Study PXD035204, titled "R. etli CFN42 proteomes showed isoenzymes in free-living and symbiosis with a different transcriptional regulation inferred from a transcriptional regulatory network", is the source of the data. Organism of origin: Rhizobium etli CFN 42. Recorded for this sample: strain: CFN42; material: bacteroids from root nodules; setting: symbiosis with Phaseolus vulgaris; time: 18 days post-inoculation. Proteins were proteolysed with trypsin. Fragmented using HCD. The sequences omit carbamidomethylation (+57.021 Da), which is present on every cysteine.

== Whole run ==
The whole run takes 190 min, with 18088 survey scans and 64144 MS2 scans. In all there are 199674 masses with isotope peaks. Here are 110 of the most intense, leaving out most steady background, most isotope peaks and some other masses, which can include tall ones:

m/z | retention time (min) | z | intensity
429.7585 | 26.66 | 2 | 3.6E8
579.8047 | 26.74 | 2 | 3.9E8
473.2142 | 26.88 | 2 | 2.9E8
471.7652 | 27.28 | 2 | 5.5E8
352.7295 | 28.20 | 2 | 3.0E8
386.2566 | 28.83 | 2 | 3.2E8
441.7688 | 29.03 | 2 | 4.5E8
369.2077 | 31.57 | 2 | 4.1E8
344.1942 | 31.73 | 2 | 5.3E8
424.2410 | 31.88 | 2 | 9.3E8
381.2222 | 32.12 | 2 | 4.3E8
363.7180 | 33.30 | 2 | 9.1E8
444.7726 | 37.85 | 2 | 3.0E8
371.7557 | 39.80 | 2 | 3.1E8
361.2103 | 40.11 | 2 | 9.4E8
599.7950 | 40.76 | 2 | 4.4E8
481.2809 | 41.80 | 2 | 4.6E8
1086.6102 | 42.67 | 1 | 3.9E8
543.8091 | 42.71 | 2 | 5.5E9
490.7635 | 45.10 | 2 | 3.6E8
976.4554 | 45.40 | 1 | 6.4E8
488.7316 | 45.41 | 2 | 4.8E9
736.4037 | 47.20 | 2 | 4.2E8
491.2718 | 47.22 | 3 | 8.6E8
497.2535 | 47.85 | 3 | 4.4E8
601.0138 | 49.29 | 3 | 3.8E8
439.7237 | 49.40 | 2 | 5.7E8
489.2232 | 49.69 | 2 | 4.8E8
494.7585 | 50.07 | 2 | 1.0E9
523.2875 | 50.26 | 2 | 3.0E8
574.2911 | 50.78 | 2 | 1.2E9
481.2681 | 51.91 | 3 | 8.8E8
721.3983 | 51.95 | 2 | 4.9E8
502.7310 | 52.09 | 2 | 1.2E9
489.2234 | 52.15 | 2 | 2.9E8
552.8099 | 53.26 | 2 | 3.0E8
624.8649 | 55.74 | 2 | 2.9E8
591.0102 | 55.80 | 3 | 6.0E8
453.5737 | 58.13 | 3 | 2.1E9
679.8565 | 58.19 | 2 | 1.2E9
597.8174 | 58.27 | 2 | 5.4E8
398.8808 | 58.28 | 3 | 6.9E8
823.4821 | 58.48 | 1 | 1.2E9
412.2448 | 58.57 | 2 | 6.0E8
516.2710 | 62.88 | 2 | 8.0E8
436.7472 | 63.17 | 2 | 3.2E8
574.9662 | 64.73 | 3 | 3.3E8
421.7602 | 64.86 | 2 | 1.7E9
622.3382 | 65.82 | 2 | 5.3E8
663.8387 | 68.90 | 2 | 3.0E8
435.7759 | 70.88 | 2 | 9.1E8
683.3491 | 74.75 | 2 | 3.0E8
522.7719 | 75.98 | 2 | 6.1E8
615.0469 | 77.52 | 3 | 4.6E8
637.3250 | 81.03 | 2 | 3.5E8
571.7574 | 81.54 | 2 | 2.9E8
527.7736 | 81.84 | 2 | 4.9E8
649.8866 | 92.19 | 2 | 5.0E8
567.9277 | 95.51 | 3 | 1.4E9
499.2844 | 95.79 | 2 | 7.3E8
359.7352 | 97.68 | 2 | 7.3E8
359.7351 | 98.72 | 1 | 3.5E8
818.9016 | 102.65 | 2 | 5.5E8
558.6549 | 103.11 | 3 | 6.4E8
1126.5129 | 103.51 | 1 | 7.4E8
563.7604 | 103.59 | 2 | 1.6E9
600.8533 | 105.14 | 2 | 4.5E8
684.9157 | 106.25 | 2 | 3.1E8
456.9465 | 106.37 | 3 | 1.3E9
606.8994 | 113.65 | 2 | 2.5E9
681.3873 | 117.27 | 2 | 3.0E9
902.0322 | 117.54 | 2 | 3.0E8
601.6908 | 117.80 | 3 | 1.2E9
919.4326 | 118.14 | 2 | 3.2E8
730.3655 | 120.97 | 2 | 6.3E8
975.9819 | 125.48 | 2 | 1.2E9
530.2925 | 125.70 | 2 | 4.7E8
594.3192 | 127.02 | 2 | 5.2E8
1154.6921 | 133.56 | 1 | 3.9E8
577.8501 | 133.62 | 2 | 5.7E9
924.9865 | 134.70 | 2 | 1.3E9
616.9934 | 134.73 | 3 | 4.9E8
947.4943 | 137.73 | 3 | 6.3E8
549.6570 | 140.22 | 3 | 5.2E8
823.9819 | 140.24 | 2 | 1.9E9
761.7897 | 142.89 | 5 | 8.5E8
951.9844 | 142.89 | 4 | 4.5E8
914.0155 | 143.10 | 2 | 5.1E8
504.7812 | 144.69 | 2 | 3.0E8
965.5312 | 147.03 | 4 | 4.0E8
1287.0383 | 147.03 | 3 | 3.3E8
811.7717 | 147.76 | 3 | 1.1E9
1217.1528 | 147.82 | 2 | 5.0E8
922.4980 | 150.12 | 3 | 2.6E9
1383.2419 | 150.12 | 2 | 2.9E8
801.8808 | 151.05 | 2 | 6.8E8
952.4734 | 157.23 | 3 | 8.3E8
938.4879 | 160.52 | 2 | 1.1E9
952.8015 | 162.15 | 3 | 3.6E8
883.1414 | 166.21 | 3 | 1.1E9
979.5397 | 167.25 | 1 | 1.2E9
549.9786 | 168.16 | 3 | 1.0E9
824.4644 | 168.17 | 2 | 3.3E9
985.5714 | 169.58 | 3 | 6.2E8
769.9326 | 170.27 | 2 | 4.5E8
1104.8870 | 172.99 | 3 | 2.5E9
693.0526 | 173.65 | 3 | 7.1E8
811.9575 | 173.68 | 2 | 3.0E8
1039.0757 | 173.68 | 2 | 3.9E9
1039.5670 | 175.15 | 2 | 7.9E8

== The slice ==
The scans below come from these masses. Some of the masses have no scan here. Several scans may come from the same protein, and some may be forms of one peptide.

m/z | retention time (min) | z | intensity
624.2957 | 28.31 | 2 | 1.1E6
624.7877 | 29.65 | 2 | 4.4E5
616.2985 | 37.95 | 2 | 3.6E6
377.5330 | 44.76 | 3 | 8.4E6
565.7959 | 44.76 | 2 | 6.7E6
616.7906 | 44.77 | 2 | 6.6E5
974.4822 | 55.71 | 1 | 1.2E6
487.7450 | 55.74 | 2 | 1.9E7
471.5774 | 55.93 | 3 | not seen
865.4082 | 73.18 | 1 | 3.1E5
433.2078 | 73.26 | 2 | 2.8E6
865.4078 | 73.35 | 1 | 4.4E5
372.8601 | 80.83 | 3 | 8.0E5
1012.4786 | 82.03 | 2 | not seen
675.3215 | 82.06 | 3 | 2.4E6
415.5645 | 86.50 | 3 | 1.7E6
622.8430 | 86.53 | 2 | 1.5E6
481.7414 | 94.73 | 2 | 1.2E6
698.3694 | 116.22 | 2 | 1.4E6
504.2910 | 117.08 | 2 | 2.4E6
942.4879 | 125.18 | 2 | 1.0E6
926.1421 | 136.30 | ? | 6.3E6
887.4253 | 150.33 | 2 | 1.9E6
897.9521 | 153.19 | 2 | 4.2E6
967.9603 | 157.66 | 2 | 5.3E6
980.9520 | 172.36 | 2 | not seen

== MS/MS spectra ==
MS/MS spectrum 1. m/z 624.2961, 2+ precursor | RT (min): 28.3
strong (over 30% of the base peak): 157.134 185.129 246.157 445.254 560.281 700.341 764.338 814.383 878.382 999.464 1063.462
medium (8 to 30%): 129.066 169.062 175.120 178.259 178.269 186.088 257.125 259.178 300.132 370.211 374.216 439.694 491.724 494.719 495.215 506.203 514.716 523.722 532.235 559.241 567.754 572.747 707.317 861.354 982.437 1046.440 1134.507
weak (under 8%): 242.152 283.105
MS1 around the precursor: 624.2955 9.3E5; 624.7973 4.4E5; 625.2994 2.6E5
Assignment: LAGQNGM[Oxidation]DAQAR
Probability correct: 99%
From: Ribokinase (rbsK, Q2KD55)
Explained peaks:
* 129.066 = internal-AG
* 157.134 = a2
* 175.120 = y1
* 185.129 = b2
* 186.088 = internal-GQ
* 242.152 = b3
* 246.157 = y2
* 257.125 = internal-AGQ
* 300.132 = internal-GQN
* 370.211 = b4
* 374.216 = y3
* 439.694 = y8 2+
* 445.254 = y4
* 494.719 = y9-H2O 2+
* 495.215 = y9-NH3 2+
* 523.722 = y10-NH3 2+
* 532.235 = y10 2+
* 559.241 = y11-NH3 2+
* 560.281 = y5
* 567.754 = y11 2+
* 700.341 = y7-CH4SO
* 707.317 = y6
* 764.338 = y7
* 814.383 = y8-CH4SO
* 861.354 = y8-NH3
* 878.382 = y8
* 999.464 = y10-CH4SO
* 1046.440 = y10-NH3
* 1063.462 = y10
* 1134.507 = y11

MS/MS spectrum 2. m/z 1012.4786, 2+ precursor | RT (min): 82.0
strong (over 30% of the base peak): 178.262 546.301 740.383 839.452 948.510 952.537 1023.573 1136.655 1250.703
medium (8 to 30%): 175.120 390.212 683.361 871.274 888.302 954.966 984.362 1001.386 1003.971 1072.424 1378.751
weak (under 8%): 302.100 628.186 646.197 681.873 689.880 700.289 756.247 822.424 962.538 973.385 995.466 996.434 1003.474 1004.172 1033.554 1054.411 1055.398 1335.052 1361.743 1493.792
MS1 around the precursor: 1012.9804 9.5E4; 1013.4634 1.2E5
Assignment: DGENDDQNIAIVGHGVTNR
Probability correct: 99%
From: Phosphoglycerate mutase protein (RHE_CH02353, Q2K7Q3)
Explained peaks:
* 175.120 = y1
* 302.100 = b3
* 390.212 = y3
* 546.301 = y5
* 628.186 = b6-H2O
* 646.197 = b6
* 683.361 = y6
* 689.880 = y13 2+
* 740.383 = y7
* 756.247 = b7-H2O
* 822.424 = y8-NH3
* 839.452 = y8
* 871.274 = b8-NH3
* 888.302 = b8
* 952.537 = y9
* 954.966 = y18 2+
* 973.385 = a9
* 984.362 = b9-NH3
* 1001.386 = b9
* 1003.474 = prec-H2O 2+
* 1003.971 = prec-NH3 2+
* 1023.573 = y10
* 1054.411 = b10-H2O
* 1055.398 = b10-NH3
* 1072.424 = b10
* 1136.655 = y11
* 1250.703 = y12
* 1361.743 = y13-NH3
* 1378.751 = y13
* 1493.792 = y14

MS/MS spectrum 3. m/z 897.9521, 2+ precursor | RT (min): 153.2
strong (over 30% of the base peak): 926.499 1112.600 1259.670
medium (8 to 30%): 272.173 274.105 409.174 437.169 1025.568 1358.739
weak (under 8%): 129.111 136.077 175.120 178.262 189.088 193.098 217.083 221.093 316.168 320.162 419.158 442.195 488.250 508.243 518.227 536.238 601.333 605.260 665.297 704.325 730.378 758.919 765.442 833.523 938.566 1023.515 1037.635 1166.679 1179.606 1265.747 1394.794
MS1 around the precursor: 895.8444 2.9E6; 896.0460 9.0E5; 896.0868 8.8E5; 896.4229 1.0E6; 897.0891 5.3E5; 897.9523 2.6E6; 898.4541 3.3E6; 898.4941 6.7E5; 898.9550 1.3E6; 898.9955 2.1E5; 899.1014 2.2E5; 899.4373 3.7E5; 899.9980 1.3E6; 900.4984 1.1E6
Assignment: SEGYVFSVPVEISEPR
Probability correct: 99%
From: Regulatory protein VirG (RHE_CH02413, Q2K7J5)
Explained peaks:
* 136.077 = Y immonium
* 175.120 = y1
* 189.088 = a2
* 193.098 = internal-GY-CO
* 217.083 = b2
* 221.093 = internal-GY
* 272.173 = y2
* 274.105 = b3
* 320.162 = internal-GYV
* 409.174 = a4
* 419.158 = b4-H2O
* 437.169 = b4
* 488.250 = y4
* 508.243 = a5
* 518.227 = b5-H2O
* 536.238 = b5
* 601.333 = y5
* 665.297 = b6-H2O
* 730.378 = y6
* 926.499 = y8
* 1025.568 = y9
* 1112.600 = y10
* 1259.670 = y11
* 1358.739 = y12

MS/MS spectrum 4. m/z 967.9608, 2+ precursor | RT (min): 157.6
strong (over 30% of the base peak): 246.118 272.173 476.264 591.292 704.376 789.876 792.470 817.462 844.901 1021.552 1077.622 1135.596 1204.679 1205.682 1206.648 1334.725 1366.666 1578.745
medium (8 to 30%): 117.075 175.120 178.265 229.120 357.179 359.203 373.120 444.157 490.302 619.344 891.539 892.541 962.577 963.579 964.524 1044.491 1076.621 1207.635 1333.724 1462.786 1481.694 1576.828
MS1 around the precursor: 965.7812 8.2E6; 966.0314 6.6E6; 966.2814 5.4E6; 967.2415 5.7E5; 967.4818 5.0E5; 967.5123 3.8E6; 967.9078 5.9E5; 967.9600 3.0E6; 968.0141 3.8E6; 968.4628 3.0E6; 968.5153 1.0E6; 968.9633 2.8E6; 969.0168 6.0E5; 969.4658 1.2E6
Assignment: IDQPDCANGFILDGFPR
Probability correct: 99%
From: Adenylate kinase (adk, Q2K9J5)
Explained peaks:
* 175.120 = y1
* 229.120 = b2
* 272.173 = y2
* 357.179 = b3
* 373.120 = internal-PDC
* 444.157 = internal-PDCA
* 476.264 = y4
* 591.292 = y5
* 704.376 = y6
* 789.876 = y14 2+
* 817.462 = y7
* 844.901 = y15-H2O 2+
* 964.524 = y8
* 1021.552 = y9
* 1135.596 = y10
* 1366.666 = y12
* 1481.694 = y13
* 1578.745 = y14

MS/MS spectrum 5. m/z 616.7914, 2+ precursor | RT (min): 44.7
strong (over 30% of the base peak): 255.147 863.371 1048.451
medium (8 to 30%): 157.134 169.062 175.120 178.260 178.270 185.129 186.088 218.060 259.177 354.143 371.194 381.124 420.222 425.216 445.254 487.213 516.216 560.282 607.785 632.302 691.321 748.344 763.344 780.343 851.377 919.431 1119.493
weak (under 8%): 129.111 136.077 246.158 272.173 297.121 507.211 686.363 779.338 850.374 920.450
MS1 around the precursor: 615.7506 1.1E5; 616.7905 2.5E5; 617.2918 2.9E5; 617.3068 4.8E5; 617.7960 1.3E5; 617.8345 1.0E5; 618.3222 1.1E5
Against scan 1, this peptide measures about 15.01 Da lighter. The peaks in common include scan 1's b2, y1, y2, y4 and y5. Shifted by that mass: scan 1's y8 to 863.371, y10 to 1048.451, y11 to 1119.493.
Assignment: LAGQN[Deamidated]GMDAQAR
Probability correct: 98%
From: Ribokinase (rbsK, Q2KD55)
Explained peaks:
* 157.134 = a2
* 175.120 = y1
* 185.129 = b2
* 186.088 = internal-GQ
* 246.158 = y2
* 445.254 = y4
* 487.213 = y9-H2O 2+
* 516.216 = y10-NH3 2+
* 560.282 = y5
* 607.785 = prec-H2O 2+
* 691.321 = y6
* 748.344 = y7
* 863.371 = y8
* 1048.451 = y10
* 1119.493 = y11

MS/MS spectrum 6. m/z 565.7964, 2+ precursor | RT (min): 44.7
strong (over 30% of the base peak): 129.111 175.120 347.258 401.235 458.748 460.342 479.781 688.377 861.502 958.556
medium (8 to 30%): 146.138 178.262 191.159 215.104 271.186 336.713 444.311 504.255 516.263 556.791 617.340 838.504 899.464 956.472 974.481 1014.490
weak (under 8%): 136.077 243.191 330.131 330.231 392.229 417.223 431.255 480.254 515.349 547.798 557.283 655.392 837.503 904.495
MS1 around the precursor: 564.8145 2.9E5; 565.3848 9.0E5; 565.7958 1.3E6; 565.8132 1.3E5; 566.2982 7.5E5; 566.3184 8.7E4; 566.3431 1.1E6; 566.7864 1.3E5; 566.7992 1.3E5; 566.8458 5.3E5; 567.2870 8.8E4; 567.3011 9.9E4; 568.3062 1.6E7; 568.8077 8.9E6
Assignment: VDDEELVRR
Probability correct: 99%
From: Adenylate kinase (adk, Q2K9J5)
Explained peaks:
* 175.120 = y1
* 215.104 = b2
* 330.131 = b3
* 336.713 = y5 2+
* 392.229 = y6-H2O 2+
* 401.235 = y6 2+
* 458.748 = y7 2+
* 516.263 = y8 2+
* 556.791 = prec-H2O 2+
* 557.283 = prec-NH3 2+
* 655.392 = y5-NH3
* 899.464 = y7-NH3
* 956.472 = b8
* 1014.490 = y8-NH3

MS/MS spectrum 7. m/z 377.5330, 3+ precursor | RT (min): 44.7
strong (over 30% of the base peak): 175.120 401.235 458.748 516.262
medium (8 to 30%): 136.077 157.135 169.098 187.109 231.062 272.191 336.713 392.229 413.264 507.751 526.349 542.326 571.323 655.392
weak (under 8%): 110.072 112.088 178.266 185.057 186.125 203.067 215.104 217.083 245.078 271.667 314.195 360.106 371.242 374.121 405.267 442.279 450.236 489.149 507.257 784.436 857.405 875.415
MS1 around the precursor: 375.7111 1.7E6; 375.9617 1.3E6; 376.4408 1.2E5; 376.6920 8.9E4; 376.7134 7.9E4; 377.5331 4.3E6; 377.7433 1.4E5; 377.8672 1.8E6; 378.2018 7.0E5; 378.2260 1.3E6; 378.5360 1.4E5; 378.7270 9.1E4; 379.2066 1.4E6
The same neutral mass as scan 6, at another charge and at about the same time. Shared peaks include scan 6's b2, y1, y5 2+, y6 2+, y7 2+ and y8 2+.
Assignment: VDDEELVRR
Probability correct: 99%
From: Adenylate kinase (adk, Q2K9J5)
Explained peaks:
* 112.088 = R-NH3 immonium
* 175.120 = y1
* 187.109 = a2
* 203.067 = internal-DD-CO
* 215.104 = b2
* 217.083 = internal-DE-CO
* 231.062 = internal-DD
* 245.078 = internal-DE
* 272.191 = y4 2+
* 314.195 = y2-NH3
* 336.713 = y5 2+
* 360.106 = internal-DDE
* 374.121 = internal-DEE
* 392.229 = y6-H2O 2+
* 401.235 = y6 2+
* 413.264 = y3-NH3
* 450.236 = y7-NH3 2+
* 458.748 = y7 2+
* 489.149 = internal-DDEE
* 507.257 = y8-H2O 2+
* 507.751 = y8-NH3 2+
* 516.262 = y8 2+
* 526.349 = y4-NH3
* 655.392 = y5-NH3
* 784.436 = y6-NH3

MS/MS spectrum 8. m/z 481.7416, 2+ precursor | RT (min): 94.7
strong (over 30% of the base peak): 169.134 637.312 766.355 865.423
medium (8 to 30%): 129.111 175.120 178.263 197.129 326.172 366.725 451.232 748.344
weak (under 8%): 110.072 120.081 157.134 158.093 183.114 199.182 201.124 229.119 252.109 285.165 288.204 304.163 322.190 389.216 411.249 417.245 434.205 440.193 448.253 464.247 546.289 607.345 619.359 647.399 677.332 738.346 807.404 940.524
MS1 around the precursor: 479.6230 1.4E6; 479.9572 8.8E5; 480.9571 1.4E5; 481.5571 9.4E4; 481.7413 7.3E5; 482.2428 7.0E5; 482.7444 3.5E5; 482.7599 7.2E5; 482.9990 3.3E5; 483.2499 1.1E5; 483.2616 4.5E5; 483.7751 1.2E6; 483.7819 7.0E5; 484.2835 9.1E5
Assignment: PVEWFER
Probability correct: 99%
From: Phosphoglycerate mutase protein (RHE_CH02353, Q2K7Q3)
Explained peaks:
* 120.081 = F immonium
* 158.093 = y1-NH3
* 169.134 = a2
* 175.120 = y1
* 197.129 = b2
* 201.124 = internal-VE-CO
* 229.119 = internal-VE
* 304.163 = y2
* 326.172 = b3
* 434.205 = y3-NH3
* 451.232 = y3
* 637.312 = y4
* 748.344 = y5-H2O
* 766.355 = y5
* 865.423 = y6

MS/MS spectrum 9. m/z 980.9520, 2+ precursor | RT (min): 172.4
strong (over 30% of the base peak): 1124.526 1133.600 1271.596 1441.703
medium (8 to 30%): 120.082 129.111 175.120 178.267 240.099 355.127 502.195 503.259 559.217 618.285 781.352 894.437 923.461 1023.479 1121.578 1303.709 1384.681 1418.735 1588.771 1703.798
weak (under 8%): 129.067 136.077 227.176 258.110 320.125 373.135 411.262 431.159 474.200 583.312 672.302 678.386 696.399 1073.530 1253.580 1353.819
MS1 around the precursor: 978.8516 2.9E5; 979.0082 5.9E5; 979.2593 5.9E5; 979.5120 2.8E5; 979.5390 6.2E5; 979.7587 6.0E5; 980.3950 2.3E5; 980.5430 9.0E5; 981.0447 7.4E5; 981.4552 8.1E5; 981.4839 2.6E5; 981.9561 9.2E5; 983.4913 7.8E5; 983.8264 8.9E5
Assignment: EQDFGLFTEIYDQAER
Probability correct: 99%
From: Phosphoglycerate mutase protein (RHE_CH02353, Q2K7Q3)
Explained peaks:
* 120.082 = F immonium
* 136.077 = Y immonium
* 175.120 = y1
* 240.099 = b2-H2O
* 258.110 = b2
* 320.125 = internal-DFG
* 355.127 = b3-H2O
* 373.135 = b3
* 502.195 = b4-H2O
* 503.259 = y4
* 559.217 = b5-H2O
* 618.285 = y5
* 672.302 = b6-H2O
* 781.352 = y6
* 894.437 = y7
* 1023.479 = y8
* 1124.526 = y9
* 1253.580 = y10-H2O
* 1271.596 = y10
* 1384.681 = y11
* 1441.703 = y12
* 1588.771 = y13
* 1703.798 = y14

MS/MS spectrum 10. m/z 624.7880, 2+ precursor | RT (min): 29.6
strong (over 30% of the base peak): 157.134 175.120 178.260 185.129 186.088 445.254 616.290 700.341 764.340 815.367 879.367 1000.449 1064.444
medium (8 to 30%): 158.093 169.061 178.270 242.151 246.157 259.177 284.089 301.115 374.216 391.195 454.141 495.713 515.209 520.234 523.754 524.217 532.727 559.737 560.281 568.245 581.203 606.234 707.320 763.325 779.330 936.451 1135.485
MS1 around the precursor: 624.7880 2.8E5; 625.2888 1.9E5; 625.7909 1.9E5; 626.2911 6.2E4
Compared with scan 1, this peptide measures about 0.98 Da heavier. Shared peaks include that scan's b3, y1, y2, y3, y4, y5, y6 and y7. Moved by the same mass, divided by the ion's charge: that scan's y8 to 879.367, y10 to 1064.444, y10 2+ to 532.727, y11 to 1135.485, y11 2+ to 568.245.
Assignment: LAGQN[Deamidated]GM[Oxidation]DAQAR
Probability correct: 99%
From: Ribokinase (rbsK, Q2KD55)
Explained peaks:
* 157.134 = a2
* 158.093 = y1-NH3
* 175.120 = y1
* 185.129 = b2
* 186.088 = internal-GQ
* 242.151 = b3
* 246.157 = y2
* 301.115 = internal-GQN[Deamidated]
* 374.216 = y3
* 445.254 = y4
* 524.217 = y10-NH3 2+
* 532.727 = y10 2+
* 559.737 = y11-NH3 2+
* 560.281 = y5
* 568.245 = y11 2+
* 700.341 = y7-CH4SO
* 707.320 = y6
* 764.340 = y7
* 815.367 = y8-CH4SO
* 879.367 = y8
* 1000.449 = y10-CH4SO
* 1064.444 = y10
* 1135.485 = y11

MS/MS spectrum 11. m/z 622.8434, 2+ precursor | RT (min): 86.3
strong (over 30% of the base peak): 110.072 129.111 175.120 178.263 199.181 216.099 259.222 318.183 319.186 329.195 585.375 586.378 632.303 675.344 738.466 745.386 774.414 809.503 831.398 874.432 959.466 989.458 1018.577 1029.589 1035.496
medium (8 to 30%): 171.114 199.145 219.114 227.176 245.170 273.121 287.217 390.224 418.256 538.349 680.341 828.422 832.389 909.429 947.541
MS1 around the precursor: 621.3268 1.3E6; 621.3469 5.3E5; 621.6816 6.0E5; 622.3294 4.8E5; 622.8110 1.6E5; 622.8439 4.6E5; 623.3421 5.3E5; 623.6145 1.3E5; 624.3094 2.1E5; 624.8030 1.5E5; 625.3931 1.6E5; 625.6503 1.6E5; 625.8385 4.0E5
Assignment: SQGYASILLHR
Probability correct: 99%
From: Phosphoglycerate mutase protein (RHE_CH02353, Q2K7Q3)
Explained peaks:
* 110.072 = H immonium
* 175.120 = y1
* 216.099 = b2
* 273.121 = b3
* 538.349 = y4
* 738.466 = y6
* 809.503 = y7
* 1029.589 = y9
Likely co-fragmented peptide: AALDEIDAAEAR/2 at m/z 622.81, with y6 632.303, y7 745.386, y8 874.432, y9 989.458

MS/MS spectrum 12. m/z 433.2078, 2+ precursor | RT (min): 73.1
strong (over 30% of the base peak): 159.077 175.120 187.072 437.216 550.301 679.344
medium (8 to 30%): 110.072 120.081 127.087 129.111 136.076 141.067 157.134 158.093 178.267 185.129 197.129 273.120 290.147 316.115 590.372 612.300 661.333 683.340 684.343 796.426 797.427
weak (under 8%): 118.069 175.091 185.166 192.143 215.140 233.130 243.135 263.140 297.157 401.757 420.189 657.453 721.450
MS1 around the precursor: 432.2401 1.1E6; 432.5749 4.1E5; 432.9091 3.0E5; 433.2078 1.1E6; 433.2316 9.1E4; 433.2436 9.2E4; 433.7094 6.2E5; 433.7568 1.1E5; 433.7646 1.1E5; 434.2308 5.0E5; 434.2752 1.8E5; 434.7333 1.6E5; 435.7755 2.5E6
Assignment: DAELFDR
Probability correct: 99%
From: Regulatory protein VirG (RHE_CH02413, Q2K7J5)
Explained peaks:
* 120.081 = F immonium
* 158.093 = y1-NH3
* 159.077 = a2
* 175.120 = y1
* 187.072 = b2
* 215.140 = internal-EL-CO
* 243.135 = internal-EL
* 273.120 = y2-NH3
* 290.147 = y2
* 316.115 = b3
* 420.189 = y3-NH3
* 437.216 = y3
* 550.301 = y4
* 661.333 = y5-H2O
* 679.344 = y5

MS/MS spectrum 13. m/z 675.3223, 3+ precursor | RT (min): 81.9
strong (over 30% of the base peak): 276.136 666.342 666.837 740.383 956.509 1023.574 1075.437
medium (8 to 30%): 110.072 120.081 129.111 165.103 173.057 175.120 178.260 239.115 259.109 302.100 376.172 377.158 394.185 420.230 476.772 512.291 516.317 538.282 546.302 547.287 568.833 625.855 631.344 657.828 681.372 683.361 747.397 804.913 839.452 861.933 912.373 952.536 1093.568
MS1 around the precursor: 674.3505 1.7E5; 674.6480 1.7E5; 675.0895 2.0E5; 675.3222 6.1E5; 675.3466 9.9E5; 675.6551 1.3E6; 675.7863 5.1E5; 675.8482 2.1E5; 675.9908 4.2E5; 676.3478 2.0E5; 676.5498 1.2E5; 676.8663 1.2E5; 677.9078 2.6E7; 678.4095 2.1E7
The same neutral mass as scan 2, at another charge and at about the same time. Recurring here: that scan's b3, y1, y5, y6, y7, y8, y9 and y10.
Assignment: DGENDDQNIAIVGHGVTNR
Probability correct: 99%
From: Phosphoglycerate mutase protein (RHE_CH02353, Q2K7Q3)
Explained peaks:
* 110.072 = H immonium
* 173.057 = b2
* 175.120 = y1
* 302.100 = b3
* 420.230 = y8 2+
* 476.772 = y9 2+
* 512.291 = y10 2+
* 546.302 = y5
* 568.833 = y11 2+
* 625.855 = y12 2+
* 681.372 = y13-NH3 2+
* 683.361 = y6
* 740.383 = y7
* 747.397 = y14 2+
* 804.913 = y15 2+
* 839.452 = y8
* 861.933 = y16 2+
* 952.536 = y9
* 1023.574 = y10
Likely co-fragmented peptide: QQHPIDDILDR/2 at m/z 675.35, with b3 394.185, y4 516.317, y5 631.344, y8 956.509, y9 1093.568

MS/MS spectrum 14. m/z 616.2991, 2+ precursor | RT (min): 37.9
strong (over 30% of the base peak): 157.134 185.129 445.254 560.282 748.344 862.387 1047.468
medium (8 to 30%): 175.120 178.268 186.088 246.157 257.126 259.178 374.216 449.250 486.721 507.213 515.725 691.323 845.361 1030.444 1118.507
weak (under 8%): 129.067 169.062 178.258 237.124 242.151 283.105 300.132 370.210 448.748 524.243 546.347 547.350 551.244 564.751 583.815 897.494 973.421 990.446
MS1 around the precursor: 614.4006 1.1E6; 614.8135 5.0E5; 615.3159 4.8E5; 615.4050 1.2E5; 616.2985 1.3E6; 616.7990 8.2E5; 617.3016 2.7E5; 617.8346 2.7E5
Against scan 5, the neutral mass is about 0.98 Da lighter. The peaks in common include scan 5's b2, y1, y2, y4, y5, y6 and y7. Moved by the same mass: that scan's y8 to 862.387, y10 to 1047.468, y11 to 1118.507.
Assignment: LAGQNGMDAQAR
Probability correct: 99%
From: Ribokinase (rbsK, Q2KD55)
Explained peaks:
* 129.067 = internal-AG
* 157.134 = a2
* 175.120 = y1
* 185.129 = b2
* 186.088 = internal-GQ
* 242.151 = b3
* 246.157 = y2
* 257.126 = internal-AGQ
* 300.132 = internal-GQN
* 370.210 = b4
* 374.216 = y3
* 445.254 = y4
* 486.721 = y9-H2O 2+
* 515.725 = y10-NH3 2+
* 524.243 = y10 2+
* 551.244 = y11-NH3 2+
* 560.282 = y5
* 691.323 = y6
* 748.344 = y7
* 845.361 = y8-NH3
* 862.387 = y8
* 973.421 = y9-NH3
* 990.446 = y9
* 1030.444 = y10-NH3
* 1047.468 = y10
* 1118.507 = y11

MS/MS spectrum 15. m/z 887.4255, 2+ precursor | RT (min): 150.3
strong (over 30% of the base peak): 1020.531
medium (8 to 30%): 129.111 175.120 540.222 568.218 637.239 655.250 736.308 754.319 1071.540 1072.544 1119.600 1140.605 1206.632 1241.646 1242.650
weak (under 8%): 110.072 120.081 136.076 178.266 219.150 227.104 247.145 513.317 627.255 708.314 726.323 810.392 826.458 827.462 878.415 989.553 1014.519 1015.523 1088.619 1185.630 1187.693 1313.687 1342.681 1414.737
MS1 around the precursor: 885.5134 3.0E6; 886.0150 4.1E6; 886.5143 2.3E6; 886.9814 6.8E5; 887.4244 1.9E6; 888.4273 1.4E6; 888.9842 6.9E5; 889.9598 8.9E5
Assignment: [Gln->pyro-Glu]-QFGDHSVPLTQWGYR
Probability correct: 90%
From: Phosphoglycerate mutase protein (RHE_CH02353, Q2K7Q3)
Explained peaks:
* 110.072 = H immonium
* 120.081 = F immonium
* 136.076 = Y immonium
* 175.120 = y1
* 540.222 = a5
* 568.218 = b5
* 627.255 = a6
* 637.239 = b6-H2O
* 655.250 = b6
* 726.323 = a7
* 736.308 = b7-H2O
* 754.319 = b7
* 810.392 = y6
* 878.415 = prec-H2O 2+
* 1020.531 = y8
* 1119.600 = y9
* 1206.632 = y10

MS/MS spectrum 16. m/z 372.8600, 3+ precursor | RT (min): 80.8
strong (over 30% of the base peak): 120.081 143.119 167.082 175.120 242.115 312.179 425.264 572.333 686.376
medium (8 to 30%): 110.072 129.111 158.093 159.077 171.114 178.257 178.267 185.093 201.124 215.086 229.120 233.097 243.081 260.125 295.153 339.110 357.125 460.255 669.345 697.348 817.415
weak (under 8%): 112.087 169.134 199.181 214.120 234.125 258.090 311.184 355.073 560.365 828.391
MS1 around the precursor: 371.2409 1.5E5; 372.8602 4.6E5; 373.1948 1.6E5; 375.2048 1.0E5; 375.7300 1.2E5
Assignment: AVEMNFLHR
Probability correct: 99%
From: Phosphoglycerate mutase protein (RHE_CH02353, Q2K7Q3)
Explained peaks:
* 110.072 = H immonium
* 112.087 = R-NH3 immonium
* 120.081 = F immonium
* 143.119 = a2
* 158.093 = y1-NH3
* 171.114 = b2
* 175.120 = y1
* 201.124 = internal-VE-CO
* 229.120 = internal-VE
* 295.153 = y2-NH3
* 312.179 = y2
* 425.264 = y3
* 572.333 = y4
* 669.345 = y5-NH3
* 686.376 = y5
* 817.415 = y6

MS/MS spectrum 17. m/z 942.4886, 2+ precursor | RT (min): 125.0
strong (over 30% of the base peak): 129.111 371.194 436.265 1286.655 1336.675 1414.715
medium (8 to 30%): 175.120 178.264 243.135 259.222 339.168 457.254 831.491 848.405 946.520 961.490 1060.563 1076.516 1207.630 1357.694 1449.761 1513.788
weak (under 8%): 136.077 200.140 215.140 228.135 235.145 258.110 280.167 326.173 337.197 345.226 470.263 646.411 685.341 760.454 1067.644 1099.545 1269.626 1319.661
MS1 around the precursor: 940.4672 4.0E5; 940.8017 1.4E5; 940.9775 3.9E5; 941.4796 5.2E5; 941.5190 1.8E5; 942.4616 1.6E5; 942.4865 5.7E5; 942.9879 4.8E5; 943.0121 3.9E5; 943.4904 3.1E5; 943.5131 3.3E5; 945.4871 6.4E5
Assignment: IEQVGAPLDLYNNPANR
Probability correct: 99%
From: Probable sugar ABC transporter, ATP binding protein (RHE_CH00086, Q2KE24)
Explained peaks:
* 136.077 = Y immonium
* 175.120 = y1
* 200.140 = internal-QV-CO
* 215.140 = a2
* 228.135 = internal-QV
* 243.135 = b2
* 258.110 = internal-EQ
* 326.173 = internal-PLD
* 371.194 = b3
* 457.254 = y4
* 470.263 = b4
* 685.341 = y6
* 848.405 = y7
* 961.490 = y8
* 1076.516 = y9
* 1269.626 = y11-NH3
* 1286.655 = y11
* 1357.694 = y12
* 1414.715 = y13
* 1513.788 = y14

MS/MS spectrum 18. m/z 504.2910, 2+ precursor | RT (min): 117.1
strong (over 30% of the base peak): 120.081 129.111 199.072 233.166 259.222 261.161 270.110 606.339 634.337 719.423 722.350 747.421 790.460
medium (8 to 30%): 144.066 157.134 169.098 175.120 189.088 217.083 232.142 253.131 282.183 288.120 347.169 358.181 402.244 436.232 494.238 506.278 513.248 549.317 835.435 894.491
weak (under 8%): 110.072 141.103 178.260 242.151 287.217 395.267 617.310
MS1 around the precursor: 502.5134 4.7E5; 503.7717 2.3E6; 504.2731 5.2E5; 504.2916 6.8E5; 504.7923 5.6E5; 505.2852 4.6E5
Assignment: LFLQTVMR
Probability correct: 99%
From: Phosphoglycerate mutase protein (RHE_CH02353, Q2K7Q3)
Explained peaks:
* 120.081 = F immonium
* 175.120 = y1
* 233.166 = a2
* 261.161 = b2
* 506.278 = y4
* 617.310 = y5-NH3
* 634.337 = y5
* 747.421 = y6
* 894.491 = y7
Likely co-fragmented peptide: DTALGLNFR/2 at m/z 503.77, with b2 217.083, b3 288.120, y3 436.232, y4 549.317, y5 606.339, y6 719.423, y7 790.460

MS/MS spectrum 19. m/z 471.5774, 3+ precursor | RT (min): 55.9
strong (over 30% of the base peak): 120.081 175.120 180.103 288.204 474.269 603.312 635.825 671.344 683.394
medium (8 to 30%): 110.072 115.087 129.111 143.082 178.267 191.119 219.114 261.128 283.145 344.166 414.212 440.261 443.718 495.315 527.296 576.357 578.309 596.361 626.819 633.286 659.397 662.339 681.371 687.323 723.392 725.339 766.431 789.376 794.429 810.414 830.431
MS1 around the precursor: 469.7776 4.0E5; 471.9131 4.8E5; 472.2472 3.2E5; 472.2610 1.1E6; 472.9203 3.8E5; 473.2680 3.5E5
Assignment: AADRLPGEEGELR
Probability correct: 99%
From: Phosphoglycerate mutase protein (RHE_CH02353, Q2K7Q3)
Explained peaks:
* 115.087 = a2
* 143.082 = b2
* 175.120 = y1
* 288.204 = y2
* 414.212 = b4
* 443.718 = y8 2+
* 474.269 = y4
* 527.296 = b5
* 578.309 = y10 2+
* 603.312 = y5
* 626.819 = y11-H2O 2+
* 635.825 = y11 2+
* 662.339 = y12-H2O 2+
* 671.344 = y12 2+
* 681.371 = b7
* 789.376 = y7
* 810.414 = b8

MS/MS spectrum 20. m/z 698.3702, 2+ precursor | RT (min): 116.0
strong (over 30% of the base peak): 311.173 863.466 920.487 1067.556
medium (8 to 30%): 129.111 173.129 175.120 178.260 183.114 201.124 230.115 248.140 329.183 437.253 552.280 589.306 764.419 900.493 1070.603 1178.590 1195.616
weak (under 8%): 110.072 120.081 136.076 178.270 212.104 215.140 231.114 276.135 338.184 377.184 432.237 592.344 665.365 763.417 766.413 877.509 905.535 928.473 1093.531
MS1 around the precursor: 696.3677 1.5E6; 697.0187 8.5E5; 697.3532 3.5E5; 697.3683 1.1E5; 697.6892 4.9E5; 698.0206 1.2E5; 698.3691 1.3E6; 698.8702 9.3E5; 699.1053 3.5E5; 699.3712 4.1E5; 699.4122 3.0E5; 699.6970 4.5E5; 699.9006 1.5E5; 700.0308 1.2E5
Assignment: VTQFGPTIDVYR
Probability correct: 99%
From: Probable sugar ABC transporter, ATP-binding protein (RHE_PB00020, Q2K1V0)
Explained peaks:
* 120.081 = F immonium
* 136.076 = Y immonium
* 173.129 = a2
* 175.120 = y1
* 183.114 = b2-H2O
* 201.124 = b2
* 212.104 = internal-TQ-H2O
* 215.140 = internal-TI
* 230.115 = internal-TQ
* 248.140 = internal-QF-CO
* 276.135 = internal-QF
* 311.173 = b3-H2O
* 329.183 = b3
* 338.184 = y2
* 377.184 = internal-TQF
* 432.237 = y7 2+
* 437.253 = y3
* 552.280 = y4
* 589.306 = y10-H2O 2+
* 665.365 = y5
* 766.413 = y6
* 863.466 = y7
* 920.487 = y8
* 1067.556 = y9
* 1178.590 = y10-NH3
* 1195.616 = y10

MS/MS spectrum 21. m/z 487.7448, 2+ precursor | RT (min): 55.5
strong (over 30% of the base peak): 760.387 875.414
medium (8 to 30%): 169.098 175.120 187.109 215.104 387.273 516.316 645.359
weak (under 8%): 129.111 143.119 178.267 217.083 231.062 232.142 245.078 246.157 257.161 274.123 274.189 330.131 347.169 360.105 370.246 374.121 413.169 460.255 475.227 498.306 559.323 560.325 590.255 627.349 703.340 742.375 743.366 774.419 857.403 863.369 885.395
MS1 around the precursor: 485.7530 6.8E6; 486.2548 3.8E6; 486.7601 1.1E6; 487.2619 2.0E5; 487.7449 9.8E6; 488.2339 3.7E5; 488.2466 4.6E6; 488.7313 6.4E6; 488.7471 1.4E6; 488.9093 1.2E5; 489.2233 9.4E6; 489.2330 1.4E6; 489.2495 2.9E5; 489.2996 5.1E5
Relative to scan 6, this peptide measures about 156.10 Da lighter. Shared peaks include scan 6's b2, b3 and y1.
Assignment: VDDEELVR
Probability correct: 99%
From: Adenylate kinase (adk, Q2K9J5)
Explained peaks:
* 175.120 = y1
* 187.109 = a2
* 215.104 = b2
* 217.083 = internal-DE-CO
* 231.062 = internal-DD
* 245.078 = internal-DE
* 257.161 = y2-NH3
* 274.189 = y2
* 330.131 = b3
* 360.105 = internal-DDE
* 370.246 = y3-NH3
* 374.121 = internal-DEE
* 387.273 = y3
* 498.306 = y4-H2O
* 516.316 = y4
* 627.349 = y5-H2O
* 645.359 = y5
* 742.375 = y6-H2O
* 743.366 = y6-NH3
* 760.387 = y6
* 857.403 = y7-H2O
* 875.414 = y7
Likely co-fragmented peptide: LCIDNDAR/2 at m/z 488.73, with y2 246.157, b2 274.123, y4 475.227, y5 590.255, y6 703.340, y7 863.369

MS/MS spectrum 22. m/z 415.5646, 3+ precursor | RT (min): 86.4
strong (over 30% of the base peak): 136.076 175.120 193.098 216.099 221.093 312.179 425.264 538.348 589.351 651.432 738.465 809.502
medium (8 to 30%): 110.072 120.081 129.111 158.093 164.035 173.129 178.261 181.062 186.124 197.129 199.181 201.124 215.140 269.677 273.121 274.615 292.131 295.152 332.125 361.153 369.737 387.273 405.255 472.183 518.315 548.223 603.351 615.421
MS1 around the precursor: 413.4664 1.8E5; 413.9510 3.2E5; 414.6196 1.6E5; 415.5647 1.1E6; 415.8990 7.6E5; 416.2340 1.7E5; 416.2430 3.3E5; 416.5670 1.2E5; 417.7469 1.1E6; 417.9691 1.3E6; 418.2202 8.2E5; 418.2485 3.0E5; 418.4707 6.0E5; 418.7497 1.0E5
Same neutral mass as scan 11, at another charge and at about the same time. Shared peaks include that scan's b2, b3, y1, y4, y6 and y7.
Assignment: SQGYASILLHR
Probability correct: 99%
From: Phosphoglycerate mutase protein (RHE_CH02353, Q2K7Q3)
Explained peaks:
* 110.072 = H immonium
* 136.076 = Y immonium
* 158.093 = y1-NH3
* 173.129 = internal-SI-CO
* 175.120 = y1
* 193.098 = internal-GY-CO
* 201.124 = internal-SI
* 216.099 = b2
* 221.093 = internal-GY
* 269.677 = y4 2+
* 273.121 = b3
* 292.131 = internal-GYA
* 295.152 = y2-NH3
* 312.179 = y2
* 369.737 = y6 2+
* 405.255 = y7 2+
* 425.264 = y3
* 538.348 = y4
* 651.432 = y5
* 738.465 = y6
* 809.502 = y7

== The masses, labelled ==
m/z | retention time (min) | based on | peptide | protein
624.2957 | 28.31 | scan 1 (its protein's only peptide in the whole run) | LAGQNGM[Oxidation]DAQAR | rbsK (rests on one peptide)
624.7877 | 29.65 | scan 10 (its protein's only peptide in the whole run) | LAGQN[Deamidated]GM[Oxidation]DAQAR | rbsK (rests on one peptide)
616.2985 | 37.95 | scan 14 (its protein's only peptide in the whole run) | LAGQNGMDAQAR | rbsK (rests on one peptide)
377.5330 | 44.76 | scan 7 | VDDEELVRR | adk
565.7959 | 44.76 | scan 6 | VDDEELVRR | adk
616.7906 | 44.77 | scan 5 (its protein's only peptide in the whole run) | LAGQN[Deamidated]GMDAQAR | rbsK (rests on one peptide)
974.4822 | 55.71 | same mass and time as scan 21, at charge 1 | VDDEELVR | adk
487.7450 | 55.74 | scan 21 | VDDEELVR | adk
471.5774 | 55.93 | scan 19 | AADRLPGEEGELR | Phosphoglycerate mutase protein (Q2K7Q3)
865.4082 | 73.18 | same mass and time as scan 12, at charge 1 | DAELFDR | Regulatory protein VirG (Q2K7J5)
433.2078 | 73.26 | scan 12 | DAELFDR | Regulatory protein VirG (Q2K7J5)
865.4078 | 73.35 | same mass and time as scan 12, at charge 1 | DAELFDR | Regulatory protein VirG (Q2K7J5)
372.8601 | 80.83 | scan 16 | AVEMNFLHR | Phosphoglycerate mutase protein (Q2K7Q3)
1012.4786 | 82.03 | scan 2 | DGENDDQNIAIVGHGVTNR | Phosphoglycerate mutase protein (Q2K7Q3)
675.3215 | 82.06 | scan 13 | DGENDDQNIAIVGHGVTNR | Phosphoglycerate mutase protein (Q2K7Q3)
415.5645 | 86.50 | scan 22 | SQGYASILLHR | Phosphoglycerate mutase protein (Q2K7Q3)
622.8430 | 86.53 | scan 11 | SQGYASILLHR | Phosphoglycerate mutase protein (Q2K7Q3)
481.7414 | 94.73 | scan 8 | PVEWFER | Phosphoglycerate mutase protein (Q2K7Q3)
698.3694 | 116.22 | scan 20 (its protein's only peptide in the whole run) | VTQFGPTIDVYR | Probable sugar ABC transporter, ATP-binding protein (Q2K1V0) (rests on one peptide)
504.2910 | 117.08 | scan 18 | LFLQTVMR | Phosphoglycerate mutase protein (Q2K7Q3)
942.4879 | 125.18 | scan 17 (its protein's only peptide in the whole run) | IEQVGAPLDLYNNPANR | Probable sugar ABC transporter, ATP binding protein (Q2KE24) (rests on one peptide)
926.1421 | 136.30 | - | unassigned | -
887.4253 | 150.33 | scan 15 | [Gln->pyro-Glu]-QFGDHSVPLTQWGYR | Phosphoglycerate mutase protein (Q2K7Q3)
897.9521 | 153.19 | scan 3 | SEGYVFSVPVEISEPR | Regulatory protein VirG (Q2K7J5)
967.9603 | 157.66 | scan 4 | IDQPDCANGFILDGFPR | adk
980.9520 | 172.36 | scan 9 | EQDFGLFTEIYDQAER | Phosphoglycerate mutase protein (Q2K7Q3)

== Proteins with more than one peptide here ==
- Scans 2, 8, 9, 11, 13, 15, 16, 18, 19 and 22: 8 peptides of Phosphoglycerate mutase protein (RHE_CH02353, Q2K7Q3). These scans cover residues 22-36, 97-112, 152-194 and 211-234 of its 249 residues.
- Scans 3 and 12: 2 peptides of Regulatory protein VirG (RHE_CH02413, Q2K7J5). These scans cover residues 196-202 and 230-245 of its 246 residues.
- Scans 4, 6, 7 and 21: 3 peptides of Adenylate kinase (adk, Q2K9J5). These scans cover residues 72-88 and 115-123 of its 216 residues.